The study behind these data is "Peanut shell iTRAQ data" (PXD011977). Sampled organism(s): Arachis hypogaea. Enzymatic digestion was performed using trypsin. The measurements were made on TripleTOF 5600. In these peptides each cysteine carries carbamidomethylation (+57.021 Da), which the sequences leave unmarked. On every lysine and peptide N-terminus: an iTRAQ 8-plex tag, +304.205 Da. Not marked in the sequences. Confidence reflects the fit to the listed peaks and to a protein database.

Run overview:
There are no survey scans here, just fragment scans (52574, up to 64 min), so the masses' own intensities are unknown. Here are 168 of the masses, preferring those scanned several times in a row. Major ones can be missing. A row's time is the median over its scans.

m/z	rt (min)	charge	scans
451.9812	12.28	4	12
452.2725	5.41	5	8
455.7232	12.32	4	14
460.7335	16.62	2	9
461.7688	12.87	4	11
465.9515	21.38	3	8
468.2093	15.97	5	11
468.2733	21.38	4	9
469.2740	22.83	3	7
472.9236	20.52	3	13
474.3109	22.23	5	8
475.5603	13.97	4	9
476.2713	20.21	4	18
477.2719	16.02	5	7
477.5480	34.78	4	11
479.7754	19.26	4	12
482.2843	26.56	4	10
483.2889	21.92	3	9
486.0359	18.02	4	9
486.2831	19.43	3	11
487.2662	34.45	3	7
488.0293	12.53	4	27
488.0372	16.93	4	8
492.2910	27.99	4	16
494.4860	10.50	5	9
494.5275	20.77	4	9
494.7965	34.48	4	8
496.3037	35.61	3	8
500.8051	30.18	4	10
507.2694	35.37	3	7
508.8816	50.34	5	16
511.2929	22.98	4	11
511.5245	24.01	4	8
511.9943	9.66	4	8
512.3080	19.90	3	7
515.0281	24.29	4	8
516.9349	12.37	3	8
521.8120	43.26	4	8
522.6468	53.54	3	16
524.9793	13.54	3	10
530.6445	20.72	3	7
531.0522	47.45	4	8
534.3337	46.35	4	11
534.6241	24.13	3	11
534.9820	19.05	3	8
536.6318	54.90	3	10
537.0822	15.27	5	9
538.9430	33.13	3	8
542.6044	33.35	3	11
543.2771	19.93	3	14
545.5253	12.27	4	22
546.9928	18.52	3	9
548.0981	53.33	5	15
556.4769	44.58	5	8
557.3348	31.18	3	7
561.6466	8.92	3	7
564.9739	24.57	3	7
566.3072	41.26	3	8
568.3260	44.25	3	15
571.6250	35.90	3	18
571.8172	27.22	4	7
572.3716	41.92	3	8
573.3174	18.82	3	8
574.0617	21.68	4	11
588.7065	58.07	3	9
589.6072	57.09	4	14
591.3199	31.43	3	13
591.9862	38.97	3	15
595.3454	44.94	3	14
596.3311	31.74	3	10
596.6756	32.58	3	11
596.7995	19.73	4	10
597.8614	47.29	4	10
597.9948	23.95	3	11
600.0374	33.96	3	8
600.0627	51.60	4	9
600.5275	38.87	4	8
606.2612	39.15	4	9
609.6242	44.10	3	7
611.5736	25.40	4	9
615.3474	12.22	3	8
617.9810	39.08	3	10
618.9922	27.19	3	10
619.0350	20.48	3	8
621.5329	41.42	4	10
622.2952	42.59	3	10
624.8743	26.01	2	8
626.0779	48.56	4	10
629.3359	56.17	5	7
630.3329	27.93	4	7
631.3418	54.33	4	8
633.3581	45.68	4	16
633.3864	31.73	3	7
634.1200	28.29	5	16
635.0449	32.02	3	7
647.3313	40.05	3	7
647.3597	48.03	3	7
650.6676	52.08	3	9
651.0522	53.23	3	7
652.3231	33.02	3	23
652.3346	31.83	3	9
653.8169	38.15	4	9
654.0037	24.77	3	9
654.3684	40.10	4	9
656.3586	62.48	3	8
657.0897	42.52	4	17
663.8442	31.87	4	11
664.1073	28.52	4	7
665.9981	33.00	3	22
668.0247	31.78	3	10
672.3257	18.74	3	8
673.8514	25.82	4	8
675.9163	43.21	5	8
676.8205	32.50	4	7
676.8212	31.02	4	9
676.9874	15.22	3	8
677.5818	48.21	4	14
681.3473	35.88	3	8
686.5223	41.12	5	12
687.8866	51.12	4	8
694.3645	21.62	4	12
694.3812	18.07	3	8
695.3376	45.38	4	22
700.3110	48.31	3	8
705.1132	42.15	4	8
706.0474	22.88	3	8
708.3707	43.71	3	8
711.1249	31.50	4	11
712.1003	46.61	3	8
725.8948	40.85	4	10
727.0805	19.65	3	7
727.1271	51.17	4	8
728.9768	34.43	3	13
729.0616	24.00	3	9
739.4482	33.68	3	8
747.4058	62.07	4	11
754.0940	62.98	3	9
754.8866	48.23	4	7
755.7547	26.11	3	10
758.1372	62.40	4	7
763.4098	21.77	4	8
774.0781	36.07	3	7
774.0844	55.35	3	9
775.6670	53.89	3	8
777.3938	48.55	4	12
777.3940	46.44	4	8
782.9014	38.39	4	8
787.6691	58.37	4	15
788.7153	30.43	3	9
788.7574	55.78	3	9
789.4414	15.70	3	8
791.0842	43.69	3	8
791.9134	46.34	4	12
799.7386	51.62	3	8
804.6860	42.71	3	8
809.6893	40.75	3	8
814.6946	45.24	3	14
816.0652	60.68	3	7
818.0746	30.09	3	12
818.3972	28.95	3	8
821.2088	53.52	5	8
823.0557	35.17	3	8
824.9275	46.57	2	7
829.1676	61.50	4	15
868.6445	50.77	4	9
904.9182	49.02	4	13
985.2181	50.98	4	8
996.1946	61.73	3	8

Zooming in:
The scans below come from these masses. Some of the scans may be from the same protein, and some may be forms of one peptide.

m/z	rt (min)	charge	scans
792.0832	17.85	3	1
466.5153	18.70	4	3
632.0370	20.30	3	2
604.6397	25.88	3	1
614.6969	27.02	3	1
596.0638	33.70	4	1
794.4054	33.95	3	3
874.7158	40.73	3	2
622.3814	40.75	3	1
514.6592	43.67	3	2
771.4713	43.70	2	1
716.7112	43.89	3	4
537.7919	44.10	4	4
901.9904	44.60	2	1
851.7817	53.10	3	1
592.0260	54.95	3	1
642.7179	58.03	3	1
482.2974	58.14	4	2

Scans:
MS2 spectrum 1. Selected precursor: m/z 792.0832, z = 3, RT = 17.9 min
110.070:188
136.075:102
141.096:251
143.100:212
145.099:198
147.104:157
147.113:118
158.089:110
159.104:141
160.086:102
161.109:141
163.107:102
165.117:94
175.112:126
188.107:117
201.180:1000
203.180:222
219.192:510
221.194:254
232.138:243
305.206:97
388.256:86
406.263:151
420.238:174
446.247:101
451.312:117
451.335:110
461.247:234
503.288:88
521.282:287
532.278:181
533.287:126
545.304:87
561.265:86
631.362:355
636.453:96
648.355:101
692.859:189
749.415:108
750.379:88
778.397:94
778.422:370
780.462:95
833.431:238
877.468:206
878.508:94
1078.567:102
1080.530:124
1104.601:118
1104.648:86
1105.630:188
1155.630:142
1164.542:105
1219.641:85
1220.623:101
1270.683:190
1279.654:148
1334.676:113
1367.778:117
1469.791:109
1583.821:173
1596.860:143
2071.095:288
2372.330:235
Leading candidate: TDSKDDNLVFVAGATGR - 99%
Interpreted peaks: 232.138 = y2, 406.263 = b1, 461.247 = y5, 521.282 = b2, 532.278 = y6, 631.362 = y7, 692.859 = b7^2, 749.415 = b8^2, 778.422 = y8, 1104.601 = y11, 1155.630 = b5, 1219.641 = y12, 1270.683 = b6, 1334.676 = y13, 1596.860 = b9

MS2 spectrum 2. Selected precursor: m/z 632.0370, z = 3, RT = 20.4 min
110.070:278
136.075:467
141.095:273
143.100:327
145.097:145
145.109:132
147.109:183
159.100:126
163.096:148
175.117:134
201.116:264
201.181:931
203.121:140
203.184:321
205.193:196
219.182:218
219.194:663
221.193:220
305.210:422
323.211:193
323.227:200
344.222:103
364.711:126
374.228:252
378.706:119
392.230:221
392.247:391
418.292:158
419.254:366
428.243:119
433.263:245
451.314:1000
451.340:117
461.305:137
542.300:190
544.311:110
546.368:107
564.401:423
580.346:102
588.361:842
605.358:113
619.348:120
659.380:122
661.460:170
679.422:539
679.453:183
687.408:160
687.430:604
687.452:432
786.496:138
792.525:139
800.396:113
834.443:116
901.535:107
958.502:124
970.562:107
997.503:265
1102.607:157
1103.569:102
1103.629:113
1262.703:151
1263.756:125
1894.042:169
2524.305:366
Leading candidate: SPVVVDSNIDLK - 99%
Interpreted peaks: 305.210 = tag ion, 392.247 = b1, 451.314 = y1, 461.305 = a2, 564.401 = y2, 588.361 = b3, 679.422 = y3, 687.430 = b4, 786.496 = b5, 792.525 = y4, 901.535 = b6, 970.562 = b7-H2O, 1102.607 = b8

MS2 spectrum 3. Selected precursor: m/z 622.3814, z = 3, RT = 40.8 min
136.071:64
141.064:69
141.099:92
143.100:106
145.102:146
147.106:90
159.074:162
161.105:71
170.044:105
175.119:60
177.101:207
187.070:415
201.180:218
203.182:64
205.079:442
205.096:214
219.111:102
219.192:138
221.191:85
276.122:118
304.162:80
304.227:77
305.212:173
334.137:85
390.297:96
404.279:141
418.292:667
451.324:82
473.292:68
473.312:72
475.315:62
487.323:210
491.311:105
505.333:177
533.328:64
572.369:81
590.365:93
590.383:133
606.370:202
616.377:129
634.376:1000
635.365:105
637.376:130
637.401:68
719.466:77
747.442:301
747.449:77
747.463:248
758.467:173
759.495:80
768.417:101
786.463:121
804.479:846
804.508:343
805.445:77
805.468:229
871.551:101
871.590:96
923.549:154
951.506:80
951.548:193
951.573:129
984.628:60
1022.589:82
Leading candidate: VSVPALLIMGEK - 90%
Interpreted peaks: 305.212 = tag ion, 404.279 = b1, 491.311 = b2, 572.369 = b3-H2O, 590.383 = b3, 616.377 = prec-H2O^3, 637.376 = y3, 758.467 = b5, 768.417 = y4, 871.551 = b6, 984.628 = b7

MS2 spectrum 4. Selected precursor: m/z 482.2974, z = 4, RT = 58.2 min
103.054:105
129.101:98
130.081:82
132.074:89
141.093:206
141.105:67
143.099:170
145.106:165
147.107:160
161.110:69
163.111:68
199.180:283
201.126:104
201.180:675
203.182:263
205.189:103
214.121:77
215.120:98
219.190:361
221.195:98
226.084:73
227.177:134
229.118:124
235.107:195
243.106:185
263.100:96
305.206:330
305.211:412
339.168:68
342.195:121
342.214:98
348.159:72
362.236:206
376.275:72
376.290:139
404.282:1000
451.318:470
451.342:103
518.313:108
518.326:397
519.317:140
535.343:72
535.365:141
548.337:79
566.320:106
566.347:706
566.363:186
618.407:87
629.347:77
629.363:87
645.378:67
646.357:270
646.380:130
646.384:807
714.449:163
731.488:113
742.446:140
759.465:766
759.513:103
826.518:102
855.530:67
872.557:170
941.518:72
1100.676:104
Leading candidate: VNQLIIDFLDK - 99%
Interpreted peaks: 199.180 = internal LI-CO, 201.126 = internal ID-CO, 227.177 = internal LI, 229.118 = internal ID, 305.211 = tag ion, 376.290 = a1, 404.282 = b1, 451.318 = y1, 518.326 = b2, 548.337 = y2-H2O, 566.347 = y2, 629.363 = b3-NH3, 646.384 = b3, 742.446 = b4-NH3, 759.465 = b4, 855.530 = b5-NH3, 872.557 = b5, 941.518 = y5, 1100.676 = b7

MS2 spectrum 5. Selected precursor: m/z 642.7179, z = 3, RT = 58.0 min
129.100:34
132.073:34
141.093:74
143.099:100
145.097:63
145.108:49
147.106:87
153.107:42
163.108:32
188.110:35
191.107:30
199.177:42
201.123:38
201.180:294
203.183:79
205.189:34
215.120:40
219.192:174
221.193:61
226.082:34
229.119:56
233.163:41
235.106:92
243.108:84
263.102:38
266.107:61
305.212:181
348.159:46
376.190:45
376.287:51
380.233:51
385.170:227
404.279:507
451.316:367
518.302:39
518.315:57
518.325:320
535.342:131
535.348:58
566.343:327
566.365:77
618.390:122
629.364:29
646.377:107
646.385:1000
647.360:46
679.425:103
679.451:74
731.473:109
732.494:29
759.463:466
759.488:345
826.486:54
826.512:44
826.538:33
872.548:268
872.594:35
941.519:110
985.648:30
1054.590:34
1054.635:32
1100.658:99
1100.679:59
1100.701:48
The same neutral mass as scan 4, in a different charge state and at about the same time. The peaks in common include scan 4's b2, b3, b4, b5, b7, y1, y2 and y5.
Leading candidate: VNQLIIDFLDK - 99%
Interpreted peaks: 201.123 = internal ID-CO, 229.119 = internal ID, 235.106 = internal DF-CO, 243.108 = internal NQ, 263.102 = internal DF, 305.212 = tag ion, 376.287 = a1, 404.279 = b1, 451.316 = y1, 518.325 = b2, 566.343 = y2, 618.390 = a3, 646.385 = b3, 679.425 = y3, 731.473 = a4, 759.463 = b4, 826.486 = y4, 872.548 = b5, 941.519 = y5, 1100.658 = b7

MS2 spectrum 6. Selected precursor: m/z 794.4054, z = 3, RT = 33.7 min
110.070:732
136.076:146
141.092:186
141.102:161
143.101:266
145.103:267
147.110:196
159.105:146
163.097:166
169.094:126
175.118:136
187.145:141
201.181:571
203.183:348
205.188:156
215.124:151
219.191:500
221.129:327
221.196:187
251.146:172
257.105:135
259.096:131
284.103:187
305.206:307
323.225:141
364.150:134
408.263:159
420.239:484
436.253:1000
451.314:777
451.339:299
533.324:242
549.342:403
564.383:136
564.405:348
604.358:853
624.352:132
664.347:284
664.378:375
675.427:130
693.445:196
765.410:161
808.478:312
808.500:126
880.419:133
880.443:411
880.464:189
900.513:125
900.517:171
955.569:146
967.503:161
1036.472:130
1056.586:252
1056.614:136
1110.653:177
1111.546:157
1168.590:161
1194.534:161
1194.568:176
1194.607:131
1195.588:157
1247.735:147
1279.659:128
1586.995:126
Leading candidate: MIDTDSSGTITFDELK - 99%
Interpreted peaks: 364.150 = internal TFD, 408.263 = a1, 436.253 = b1, 451.314 = y1, 549.342 = b2, 564.405 = y2, 664.378 = y9^2, 675.427 = y3-H2O, 693.445 = y3, 765.410 = b4, 808.478 = y4, 880.443 = b5, 1036.472 = b7-H2O, 1056.586 = y6, 1111.546 = b8, 1194.568 = b9-H2O

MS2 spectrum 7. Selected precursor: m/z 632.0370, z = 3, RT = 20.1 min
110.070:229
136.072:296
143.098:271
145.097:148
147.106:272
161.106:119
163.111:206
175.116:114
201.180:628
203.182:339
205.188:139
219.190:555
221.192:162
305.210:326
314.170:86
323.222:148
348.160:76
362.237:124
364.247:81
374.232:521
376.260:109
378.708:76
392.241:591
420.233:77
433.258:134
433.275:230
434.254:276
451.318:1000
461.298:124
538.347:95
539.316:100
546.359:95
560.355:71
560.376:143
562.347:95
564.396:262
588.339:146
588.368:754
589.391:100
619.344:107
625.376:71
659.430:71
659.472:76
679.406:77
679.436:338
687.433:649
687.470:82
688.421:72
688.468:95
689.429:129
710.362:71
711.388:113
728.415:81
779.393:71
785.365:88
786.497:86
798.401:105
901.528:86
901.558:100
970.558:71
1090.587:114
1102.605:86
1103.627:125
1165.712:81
Same precursor as scan 2 and at about the same time. Shared peaks include scan 2's b3, b4, b5, b6, b8, y1, y2 and y3.
Leading candidate: SPVVVDSNIDLK - 99%
Interpreted peaks: 305.210 = tag ion, 314.170 = internal VVD, 364.247 = a1, 392.241 = b1, 451.318 = y1, 461.298 = a2, 560.376 = a3, 564.396 = y2, 588.368 = b3, 679.436 = y3, 687.433 = b4, 786.497 = b5, 901.528 = b6, 970.558 = b7-H2O, 1090.587 = y7-H2O, 1102.605 = b8

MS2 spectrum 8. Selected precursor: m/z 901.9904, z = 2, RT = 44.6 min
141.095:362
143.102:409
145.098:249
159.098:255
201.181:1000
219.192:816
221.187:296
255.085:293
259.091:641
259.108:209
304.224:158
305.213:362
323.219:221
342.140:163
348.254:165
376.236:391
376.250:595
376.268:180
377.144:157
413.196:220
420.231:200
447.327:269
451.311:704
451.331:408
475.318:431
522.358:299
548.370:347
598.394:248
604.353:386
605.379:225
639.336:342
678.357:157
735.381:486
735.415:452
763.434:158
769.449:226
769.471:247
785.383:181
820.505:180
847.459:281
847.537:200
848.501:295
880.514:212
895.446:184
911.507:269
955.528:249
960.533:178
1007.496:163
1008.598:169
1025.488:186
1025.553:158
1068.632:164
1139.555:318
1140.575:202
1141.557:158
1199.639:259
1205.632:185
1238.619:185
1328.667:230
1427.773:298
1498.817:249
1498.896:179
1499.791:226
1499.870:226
Leading candidate: AVEMIWGNFK - 99%
Interpreted peaks: 305.213 = tag ion, 348.254 = a1, 376.250 = b1, 447.327 = a2, 451.311 = y1, 475.318 = b2, 598.394 = y2, 604.353 = b3, 735.415 = b4, 769.449 = y4, 848.501 = b5, 955.528 = y5, 1068.632 = y6, 1199.639 = y7, 1205.632 = b8, 1427.773 = y9

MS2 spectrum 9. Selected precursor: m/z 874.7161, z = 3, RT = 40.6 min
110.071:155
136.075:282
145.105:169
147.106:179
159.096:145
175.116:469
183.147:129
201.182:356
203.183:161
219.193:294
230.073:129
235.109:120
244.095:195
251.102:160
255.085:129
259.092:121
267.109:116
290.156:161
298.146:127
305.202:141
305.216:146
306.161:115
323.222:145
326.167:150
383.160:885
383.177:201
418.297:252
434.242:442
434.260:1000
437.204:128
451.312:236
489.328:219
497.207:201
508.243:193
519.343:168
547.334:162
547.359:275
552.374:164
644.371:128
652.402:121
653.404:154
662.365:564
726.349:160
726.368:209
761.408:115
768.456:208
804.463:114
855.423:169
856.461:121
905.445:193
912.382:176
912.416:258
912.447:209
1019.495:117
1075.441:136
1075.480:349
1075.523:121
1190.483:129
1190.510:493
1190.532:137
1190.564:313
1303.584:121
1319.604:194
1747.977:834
Leading candidate: EIDQDNDGQIDYGEFAAMMR - 99%
Interpreted peaks: 136.075 = imm Y, 175.116 = y1, 305.216 = tag ion, 306.161 = y2, 434.260 = b1, 437.204 = y3, 497.207 = internal YGEF, 508.243 = y4, 519.343 = a2, 547.334 = b2, 662.365 = b3, 726.349 = y6, 905.445 = b5, 912.416 = y8, 1019.495 = b6, 1075.480 = y9, 1190.510 = y10, 1303.584 = y11, 1319.604 = b9

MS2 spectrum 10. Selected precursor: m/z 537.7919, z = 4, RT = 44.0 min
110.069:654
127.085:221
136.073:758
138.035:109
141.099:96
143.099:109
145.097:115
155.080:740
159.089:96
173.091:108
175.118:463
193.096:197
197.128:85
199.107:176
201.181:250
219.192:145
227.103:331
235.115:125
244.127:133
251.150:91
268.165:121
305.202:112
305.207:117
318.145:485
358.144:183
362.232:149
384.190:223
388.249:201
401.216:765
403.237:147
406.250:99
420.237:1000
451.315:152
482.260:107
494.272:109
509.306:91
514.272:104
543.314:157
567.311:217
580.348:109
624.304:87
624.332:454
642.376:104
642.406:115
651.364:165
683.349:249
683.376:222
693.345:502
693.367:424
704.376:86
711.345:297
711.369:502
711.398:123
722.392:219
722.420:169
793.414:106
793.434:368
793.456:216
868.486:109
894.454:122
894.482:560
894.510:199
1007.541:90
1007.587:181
Leading candidate: DFGSIPGYLTAALHPER - 99%
Interpreted peaks: 110.069 = imm H, 136.073 = imm Y, 145.097 = internal TA-CO, 173.091 = internal TA, 175.118 = y1, 199.107 = internal PE-CO, 227.103 = internal PE, 251.150 = internal LH, 268.165 = internal IPG, 318.145 = internal PGY, 384.190 = y3-NH3, 401.216 = y3, 420.237 = b1, 567.311 = b2, 624.332 = b3, 651.364 = y5, 693.345 = b4-H2O, 704.376 = y6-H2O, 711.369 = b4, 722.392 = y6, 793.434 = y7, 894.482 = y8

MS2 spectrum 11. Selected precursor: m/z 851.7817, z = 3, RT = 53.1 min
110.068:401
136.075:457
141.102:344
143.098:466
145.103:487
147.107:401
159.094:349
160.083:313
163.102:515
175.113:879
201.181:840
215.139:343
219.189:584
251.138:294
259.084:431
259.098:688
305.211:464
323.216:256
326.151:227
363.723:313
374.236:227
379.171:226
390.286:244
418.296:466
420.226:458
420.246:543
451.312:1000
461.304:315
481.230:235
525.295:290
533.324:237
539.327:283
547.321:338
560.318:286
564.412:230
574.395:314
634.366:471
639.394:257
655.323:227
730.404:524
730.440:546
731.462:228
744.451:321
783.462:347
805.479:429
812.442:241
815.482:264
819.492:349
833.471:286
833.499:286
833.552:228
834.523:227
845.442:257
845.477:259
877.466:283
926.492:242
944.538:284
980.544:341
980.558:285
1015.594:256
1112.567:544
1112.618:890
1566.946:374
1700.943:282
Leading candidate: unidentified

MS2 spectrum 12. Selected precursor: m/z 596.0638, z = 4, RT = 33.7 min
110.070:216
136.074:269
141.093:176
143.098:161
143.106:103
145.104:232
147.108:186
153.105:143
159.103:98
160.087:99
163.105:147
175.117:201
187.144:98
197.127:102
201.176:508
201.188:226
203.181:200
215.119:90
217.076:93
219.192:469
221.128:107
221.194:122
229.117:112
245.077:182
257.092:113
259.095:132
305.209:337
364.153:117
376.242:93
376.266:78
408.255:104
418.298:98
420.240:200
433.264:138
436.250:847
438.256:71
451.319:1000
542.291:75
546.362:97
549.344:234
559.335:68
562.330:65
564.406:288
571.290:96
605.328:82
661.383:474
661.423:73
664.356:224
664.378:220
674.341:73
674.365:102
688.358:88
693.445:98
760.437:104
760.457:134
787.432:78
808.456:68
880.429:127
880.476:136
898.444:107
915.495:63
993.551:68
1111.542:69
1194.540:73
Same neutral mass as scan 6, at another charge and at about the same time. Shared peaks include that scan's b1, b2, b5, b8, y1, y2, y3 and y9^2.
Leading candidate: MIDTDSSGTITFDELK - 99%
Interpreted peaks: 364.153 = internal TFD, 408.255 = a1, 436.250 = b1, 451.319 = y1, 549.344 = b2, 564.406 = y2, 664.356 = b3, 664.378 = y9^2, 693.445 = y3, 808.456 = y4, 880.429 = b5, 1111.542 = b8, 1194.540 = b9-H2O

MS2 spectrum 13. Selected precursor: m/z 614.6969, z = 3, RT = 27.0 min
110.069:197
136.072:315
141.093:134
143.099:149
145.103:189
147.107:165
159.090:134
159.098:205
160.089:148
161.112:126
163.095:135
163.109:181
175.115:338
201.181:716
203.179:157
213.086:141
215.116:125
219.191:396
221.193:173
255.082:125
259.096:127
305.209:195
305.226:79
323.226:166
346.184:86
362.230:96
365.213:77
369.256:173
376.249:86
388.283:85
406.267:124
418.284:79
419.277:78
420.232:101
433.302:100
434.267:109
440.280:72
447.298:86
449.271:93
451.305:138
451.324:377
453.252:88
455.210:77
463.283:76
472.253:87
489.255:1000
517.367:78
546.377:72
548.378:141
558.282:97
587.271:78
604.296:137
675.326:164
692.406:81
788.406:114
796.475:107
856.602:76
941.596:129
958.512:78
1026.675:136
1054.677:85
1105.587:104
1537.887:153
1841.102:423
Leading candidate: KFGLLAN(deam)WQR - 98%
Interpreted peaks: 159.090 = imm W, 369.256 = b1^2, 489.255 = y3, 675.326 = y5, 788.406 = y6, 856.602 = a2, 941.596 = b3, 958.512 = y8, 1054.677 = b4, 1105.587 = y9

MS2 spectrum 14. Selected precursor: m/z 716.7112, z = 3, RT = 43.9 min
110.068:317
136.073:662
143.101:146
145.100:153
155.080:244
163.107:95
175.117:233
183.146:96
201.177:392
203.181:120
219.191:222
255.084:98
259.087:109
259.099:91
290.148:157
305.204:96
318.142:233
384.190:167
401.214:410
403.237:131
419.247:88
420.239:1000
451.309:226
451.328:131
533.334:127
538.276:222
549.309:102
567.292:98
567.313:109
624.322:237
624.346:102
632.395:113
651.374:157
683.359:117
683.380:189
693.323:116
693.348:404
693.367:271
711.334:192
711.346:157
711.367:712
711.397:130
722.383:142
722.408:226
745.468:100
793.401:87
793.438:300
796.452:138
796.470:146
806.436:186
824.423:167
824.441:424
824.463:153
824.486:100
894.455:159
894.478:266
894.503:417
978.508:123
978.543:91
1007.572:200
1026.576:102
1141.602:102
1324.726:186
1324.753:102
The same neutral mass as scan 10, in a different charge state and at about the same time. Recurring here: scan 10's b2, b3, b4, y1, y3, y6, y7 and y8.
Leading candidate: DFGSIPGYLTAALHPER - 99%
Interpreted peaks: 136.073 = imm Y, 155.080 = internal PG, 175.117 = y1, 318.142 = internal PGY, 384.190 = y3-NH3, 401.214 = y3, 420.239 = b1, 538.276 = y4, 567.313 = b2, 624.322 = b3, 693.348 = b4-H2O, 711.367 = b4, 722.383 = y6, 793.438 = y7, 796.452 = a5, 806.436 = b5-H2O, 824.441 = b5, 894.478 = y8, 978.508 = b7, 1007.572 = y9, 1141.602 = b8, 1324.726 = y12

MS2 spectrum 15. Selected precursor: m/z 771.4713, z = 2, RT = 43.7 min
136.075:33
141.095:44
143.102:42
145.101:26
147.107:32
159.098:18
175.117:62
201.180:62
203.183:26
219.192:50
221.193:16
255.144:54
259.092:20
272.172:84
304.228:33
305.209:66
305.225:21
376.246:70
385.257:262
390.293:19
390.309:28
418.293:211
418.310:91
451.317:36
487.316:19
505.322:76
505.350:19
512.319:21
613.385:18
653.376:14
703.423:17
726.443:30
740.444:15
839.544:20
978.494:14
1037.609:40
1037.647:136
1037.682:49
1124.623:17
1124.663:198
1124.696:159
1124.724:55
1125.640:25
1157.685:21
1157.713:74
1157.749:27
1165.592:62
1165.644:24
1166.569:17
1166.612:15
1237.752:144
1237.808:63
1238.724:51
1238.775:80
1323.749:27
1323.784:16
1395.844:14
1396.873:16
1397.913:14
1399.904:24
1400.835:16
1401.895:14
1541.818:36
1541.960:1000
Leading candidate: ISPTILLDIPR - 99%
Interpreted peaks: 175.117 = y1, 255.144 = y2-NH3, 272.172 = y2, 305.209 = tag ion, 385.257 = y3, 390.309 = a1, 418.293 = b1, 487.316 = b2-H2O, 505.322 = b2, 703.423 = b4, 726.443 = y6, 839.544 = y7, 1037.647 = y9, 1124.663 = y10, 1157.713 = b8, 1541.960 = prec

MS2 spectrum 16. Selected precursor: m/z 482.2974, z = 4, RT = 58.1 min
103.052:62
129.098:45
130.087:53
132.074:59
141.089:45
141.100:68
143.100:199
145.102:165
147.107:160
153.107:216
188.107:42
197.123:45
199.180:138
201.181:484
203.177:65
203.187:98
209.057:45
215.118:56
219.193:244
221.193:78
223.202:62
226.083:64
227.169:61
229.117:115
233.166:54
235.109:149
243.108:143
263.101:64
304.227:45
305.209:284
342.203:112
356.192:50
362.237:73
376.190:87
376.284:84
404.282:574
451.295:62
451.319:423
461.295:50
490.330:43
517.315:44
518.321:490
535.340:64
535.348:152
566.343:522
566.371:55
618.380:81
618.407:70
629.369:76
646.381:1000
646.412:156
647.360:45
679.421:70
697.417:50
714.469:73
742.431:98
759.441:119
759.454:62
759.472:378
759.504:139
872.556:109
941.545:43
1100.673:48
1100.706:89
Same precursor as scan 4 and at about the same time. Shared peaks include that scan's b1, b2, b3, b4, b5, b7, y1 and y2.
Leading candidate: VNQLIIDFLDK - 99%
Interpreted peaks: 229.117 = internal ID, 235.109 = internal DF-CO, 243.108 = internal NQ, 263.101 = internal DF, 342.203 = internal IID, 356.192 = internal NQL, 376.190 = internal IDF, 376.284 = a1, 404.282 = b1, 451.319 = y1, 490.330 = a2, 518.321 = b2, 566.343 = y2, 618.380 = a3, 646.381 = b3, 679.421 = y3, 742.431 = b4-NH3, 759.472 = b4, 872.556 = b5, 1100.673 = b7

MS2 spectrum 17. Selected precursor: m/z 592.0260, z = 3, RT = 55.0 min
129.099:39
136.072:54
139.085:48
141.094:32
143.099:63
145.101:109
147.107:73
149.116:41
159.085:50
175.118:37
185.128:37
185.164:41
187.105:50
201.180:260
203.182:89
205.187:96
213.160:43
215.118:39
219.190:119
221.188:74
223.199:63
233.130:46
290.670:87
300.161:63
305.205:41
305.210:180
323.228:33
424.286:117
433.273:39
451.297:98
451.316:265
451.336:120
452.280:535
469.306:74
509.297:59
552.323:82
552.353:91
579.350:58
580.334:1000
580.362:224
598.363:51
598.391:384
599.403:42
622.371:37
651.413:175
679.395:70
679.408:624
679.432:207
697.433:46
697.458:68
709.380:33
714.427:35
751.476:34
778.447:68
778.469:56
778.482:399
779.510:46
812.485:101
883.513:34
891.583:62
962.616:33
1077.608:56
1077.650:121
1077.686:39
Leading candidate: FQVVLADVFK - 99%
Interpreted peaks: 185.128 = internal LA, 185.164 = internal VL-CO, 213.160 = internal VL, 305.210 = tag ion, 424.286 = a1, 451.316 = y1, 452.280 = b1, 552.353 = a2, 580.334 = b2, 598.391 = y2, 651.413 = a3, 679.408 = b3, 697.458 = y3, 778.482 = b4, 812.485 = y4, 883.513 = y5, 962.616 = b6, 1077.608 = b7, 1077.650 = y7-H2O

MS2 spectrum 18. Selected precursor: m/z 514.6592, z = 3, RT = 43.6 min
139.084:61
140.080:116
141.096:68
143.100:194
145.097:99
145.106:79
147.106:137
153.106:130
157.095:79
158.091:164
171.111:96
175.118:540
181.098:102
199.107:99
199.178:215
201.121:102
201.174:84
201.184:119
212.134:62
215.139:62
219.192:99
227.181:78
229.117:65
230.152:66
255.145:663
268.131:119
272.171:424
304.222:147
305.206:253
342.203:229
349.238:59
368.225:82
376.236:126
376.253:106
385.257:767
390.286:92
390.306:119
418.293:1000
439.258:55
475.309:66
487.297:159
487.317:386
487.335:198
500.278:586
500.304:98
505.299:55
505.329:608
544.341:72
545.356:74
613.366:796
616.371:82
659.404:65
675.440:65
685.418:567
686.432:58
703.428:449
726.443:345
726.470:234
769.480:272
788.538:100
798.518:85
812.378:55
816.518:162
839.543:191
The same neutral mass as scan 15, in a different charge state and at about the same time. The peaks in common include scan 15's b1, b2, b4, y1, y2, y3, y6 and y7.
Leading candidate: ISPTILLDIPR - 99%
Interpreted peaks: 158.091 = y1-NH3, 171.111 = internal PT-CO, 175.118 = y1, 181.098 = internal PT-H2O, 199.107 = internal PT, 201.121 = internal LD-CO, 215.139 = internal TI, 229.117 = internal LD, 255.145 = y2-NH3, 272.171 = y2, 342.203 = internal LLD, 368.225 = y3-NH3, 385.257 = y3, 390.306 = a1, 418.293 = b1, 487.317 = b2-H2O, 500.278 = y4, 505.329 = b2, 613.366 = y5, 685.418 = b4-H2O, 703.428 = b4, 726.443 = y6, 798.518 = b5-H2O, 816.518 = b5, 839.543 = y7

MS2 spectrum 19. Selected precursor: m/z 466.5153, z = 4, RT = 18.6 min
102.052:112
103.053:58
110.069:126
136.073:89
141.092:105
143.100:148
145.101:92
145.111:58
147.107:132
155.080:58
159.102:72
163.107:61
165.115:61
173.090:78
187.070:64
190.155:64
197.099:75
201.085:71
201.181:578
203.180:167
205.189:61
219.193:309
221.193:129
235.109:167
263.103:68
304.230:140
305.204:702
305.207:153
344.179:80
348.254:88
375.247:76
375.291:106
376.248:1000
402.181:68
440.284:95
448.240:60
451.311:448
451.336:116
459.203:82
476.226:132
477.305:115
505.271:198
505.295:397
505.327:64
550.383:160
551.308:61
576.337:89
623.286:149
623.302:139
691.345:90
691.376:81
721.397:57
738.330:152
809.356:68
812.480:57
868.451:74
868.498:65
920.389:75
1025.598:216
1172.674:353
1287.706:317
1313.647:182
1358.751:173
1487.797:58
Leading candidate: AEADFGRFDVK - 99%
Interpreted peaks: 348.254 = a1, 376.248 = b1, 451.311 = y1, 476.226 = internal DFGR, 477.305 = a2, 505.295 = b2, 550.383 = y2, 576.337 = b3, 691.345 = b4, 812.480 = y4, 1025.598 = y6, 1172.674 = y7, 1287.706 = y8, 1313.647 = b9, 1358.751 = y9, 1487.797 = y10

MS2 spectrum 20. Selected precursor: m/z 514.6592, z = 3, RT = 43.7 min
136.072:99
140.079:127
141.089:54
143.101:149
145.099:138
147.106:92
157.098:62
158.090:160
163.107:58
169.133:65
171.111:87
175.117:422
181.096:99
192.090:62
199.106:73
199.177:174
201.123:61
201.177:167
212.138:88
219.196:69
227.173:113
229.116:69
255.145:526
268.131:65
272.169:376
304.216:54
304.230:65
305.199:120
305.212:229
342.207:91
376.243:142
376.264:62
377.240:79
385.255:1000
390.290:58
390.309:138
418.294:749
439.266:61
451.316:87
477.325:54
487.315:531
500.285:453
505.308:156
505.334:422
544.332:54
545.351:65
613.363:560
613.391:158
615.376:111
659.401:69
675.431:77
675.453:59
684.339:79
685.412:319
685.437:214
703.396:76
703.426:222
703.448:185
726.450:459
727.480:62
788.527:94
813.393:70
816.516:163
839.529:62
Same precursor as scan 18 and at about the same time. The peaks in common include that scan's b5, y1, y2, y3, y4, y5, y6 and y7.
Leading candidate: ISPTILLDIPR - 99%
Interpreted peaks: 158.090 = y1-NH3, 171.111 = internal PT-CO, 175.117 = y1, 181.096 = internal PT-H2O, 199.106 = internal PT, 201.123 = internal LD-CO, 227.173 = internal IL, 229.116 = internal LD, 255.145 = y2-NH3, 272.169 = y2, 305.212 = tag ion, 385.255 = y3, 390.309 = a1, 418.294 = b1, 477.325 = a2, 487.315 = b2-H2O, 500.285 = y4, 505.334 = b2, 613.363 = y5, 675.431 = a4, 685.412 = b4-H2O, 703.426 = b4, 726.450 = y6, 816.516 = b5, 839.529 = y7

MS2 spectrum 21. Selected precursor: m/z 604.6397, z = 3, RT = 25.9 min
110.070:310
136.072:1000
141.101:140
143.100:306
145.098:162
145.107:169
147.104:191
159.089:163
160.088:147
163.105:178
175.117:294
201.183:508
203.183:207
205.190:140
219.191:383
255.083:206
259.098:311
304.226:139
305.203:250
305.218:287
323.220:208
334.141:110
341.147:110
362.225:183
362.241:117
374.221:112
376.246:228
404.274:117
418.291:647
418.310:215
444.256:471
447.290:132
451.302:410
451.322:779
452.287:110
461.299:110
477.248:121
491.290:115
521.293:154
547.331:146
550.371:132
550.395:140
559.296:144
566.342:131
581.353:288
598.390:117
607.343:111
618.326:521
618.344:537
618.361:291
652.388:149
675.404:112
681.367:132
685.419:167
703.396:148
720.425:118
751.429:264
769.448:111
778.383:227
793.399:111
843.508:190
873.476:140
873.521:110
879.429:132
Leading candidate: LYTSYTCPFAQR picked at isotope +1 - 99%
Interpreted peaks: 175.117 = y1, 305.218 = tag ion, 374.221 = y3, 418.291 = b1, 521.293 = y4, 581.353 = b2, 618.344 = y5, 751.429 = b4-H2O, 769.448 = b4, 778.383 = y6, 879.429 = y7

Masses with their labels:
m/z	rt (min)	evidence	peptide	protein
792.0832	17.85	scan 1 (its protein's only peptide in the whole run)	TDSKDDNLVFVAGATGR	NAD(P)-binding domain-containing protein (A0A445A8S7) (rests on one peptide)
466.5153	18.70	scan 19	AEADFGRFDVK	AB hydrolase-1 domain-containing protein (A0A445A5E1)
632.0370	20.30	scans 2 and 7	SPVVVDSNIDLK	Aldehyde dehydrogenase (A0A445CDC1)
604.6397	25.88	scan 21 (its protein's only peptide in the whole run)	LYTSYTCPFAQR picked at isotope +1	glutathione transferase (A0A445AGE9) (rests on one peptide)
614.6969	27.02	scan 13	KFGLLAN(deam)WQR	UBC core domain-containing protein (A0A445E7J6)
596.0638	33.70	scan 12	MIDTDSSGTITFDELK	non-specific serine/threonine protein kinase (A0A445DT14)
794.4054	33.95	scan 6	MIDTDSSGTITFDELK	non-specific serine/threonine protein kinase (A0A445DT14)
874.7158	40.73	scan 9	EIDQDNDGQIDYGEFAAMMR	non-specific serine/threonine protein kinase (A0A445DT14)
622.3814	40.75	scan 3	VSVPALLIMGEK	AB hydrolase-1 domain-containing protein (A0A445A5E1)
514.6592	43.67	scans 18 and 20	ISPTILLDIPR	Aldehyde dehydrogenase (A0A445CDC1)
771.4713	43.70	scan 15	ISPTILLDIPR	Aldehyde dehydrogenase (A0A445CDC1)
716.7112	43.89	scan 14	DFGSIPGYLTAALHPER	AB hydrolase-1 domain-containing protein (A0A445A5E1)
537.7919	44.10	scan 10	DFGSIPGYLTAALHPER	AB hydrolase-1 domain-containing protein (A0A445A5E1)
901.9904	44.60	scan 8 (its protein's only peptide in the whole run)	AVEMIWGNFK	glutathione transferase (A0A445BH45) (rests on one peptide)
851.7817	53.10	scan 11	unknown	-
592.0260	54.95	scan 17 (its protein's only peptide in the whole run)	FQVVLADVFK	a variant or close relative of glutathione transferase (A0A445AGE9) (rests on one peptide)
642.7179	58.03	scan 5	VNQLIIDFLDK	AB hydrolase-1 domain-containing protein (A0A445A5E1)
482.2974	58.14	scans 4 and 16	VNQLIIDFLDK	AB hydrolase-1 domain-containing protein (A0A445A5E1)

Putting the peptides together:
- Scans 2, 7, 15, 18 and 20: 2 peptides of Aldehyde dehydrogenase (Ahy_A07g035083, A0A445CDC1). These scans cover residues 231-242 and 337-347 of its 492 residues.
- Scans 3, 4, 5, 10, 14, 16 and 19: 4 peptides of AB hydrolase-1 domain-containing protein (Ahy_B03g066876, A0A445A5E1). These scans cover residues 102-118, 157-167, 244-255 and 300-310 of its 921 residues.
- Scans 6, 9 and 12: 2 peptides of non-specific serine/threonine protein kinase (Ahy_A03g012312, A0A445DT14). These scans cover residues 340-355 and 446-465 of its 501 residues.
- Scans 17 and 21: 2 peptides of glutathione transferase (Ahy_B02g059269, A0A445AGE9) or of its close relatives.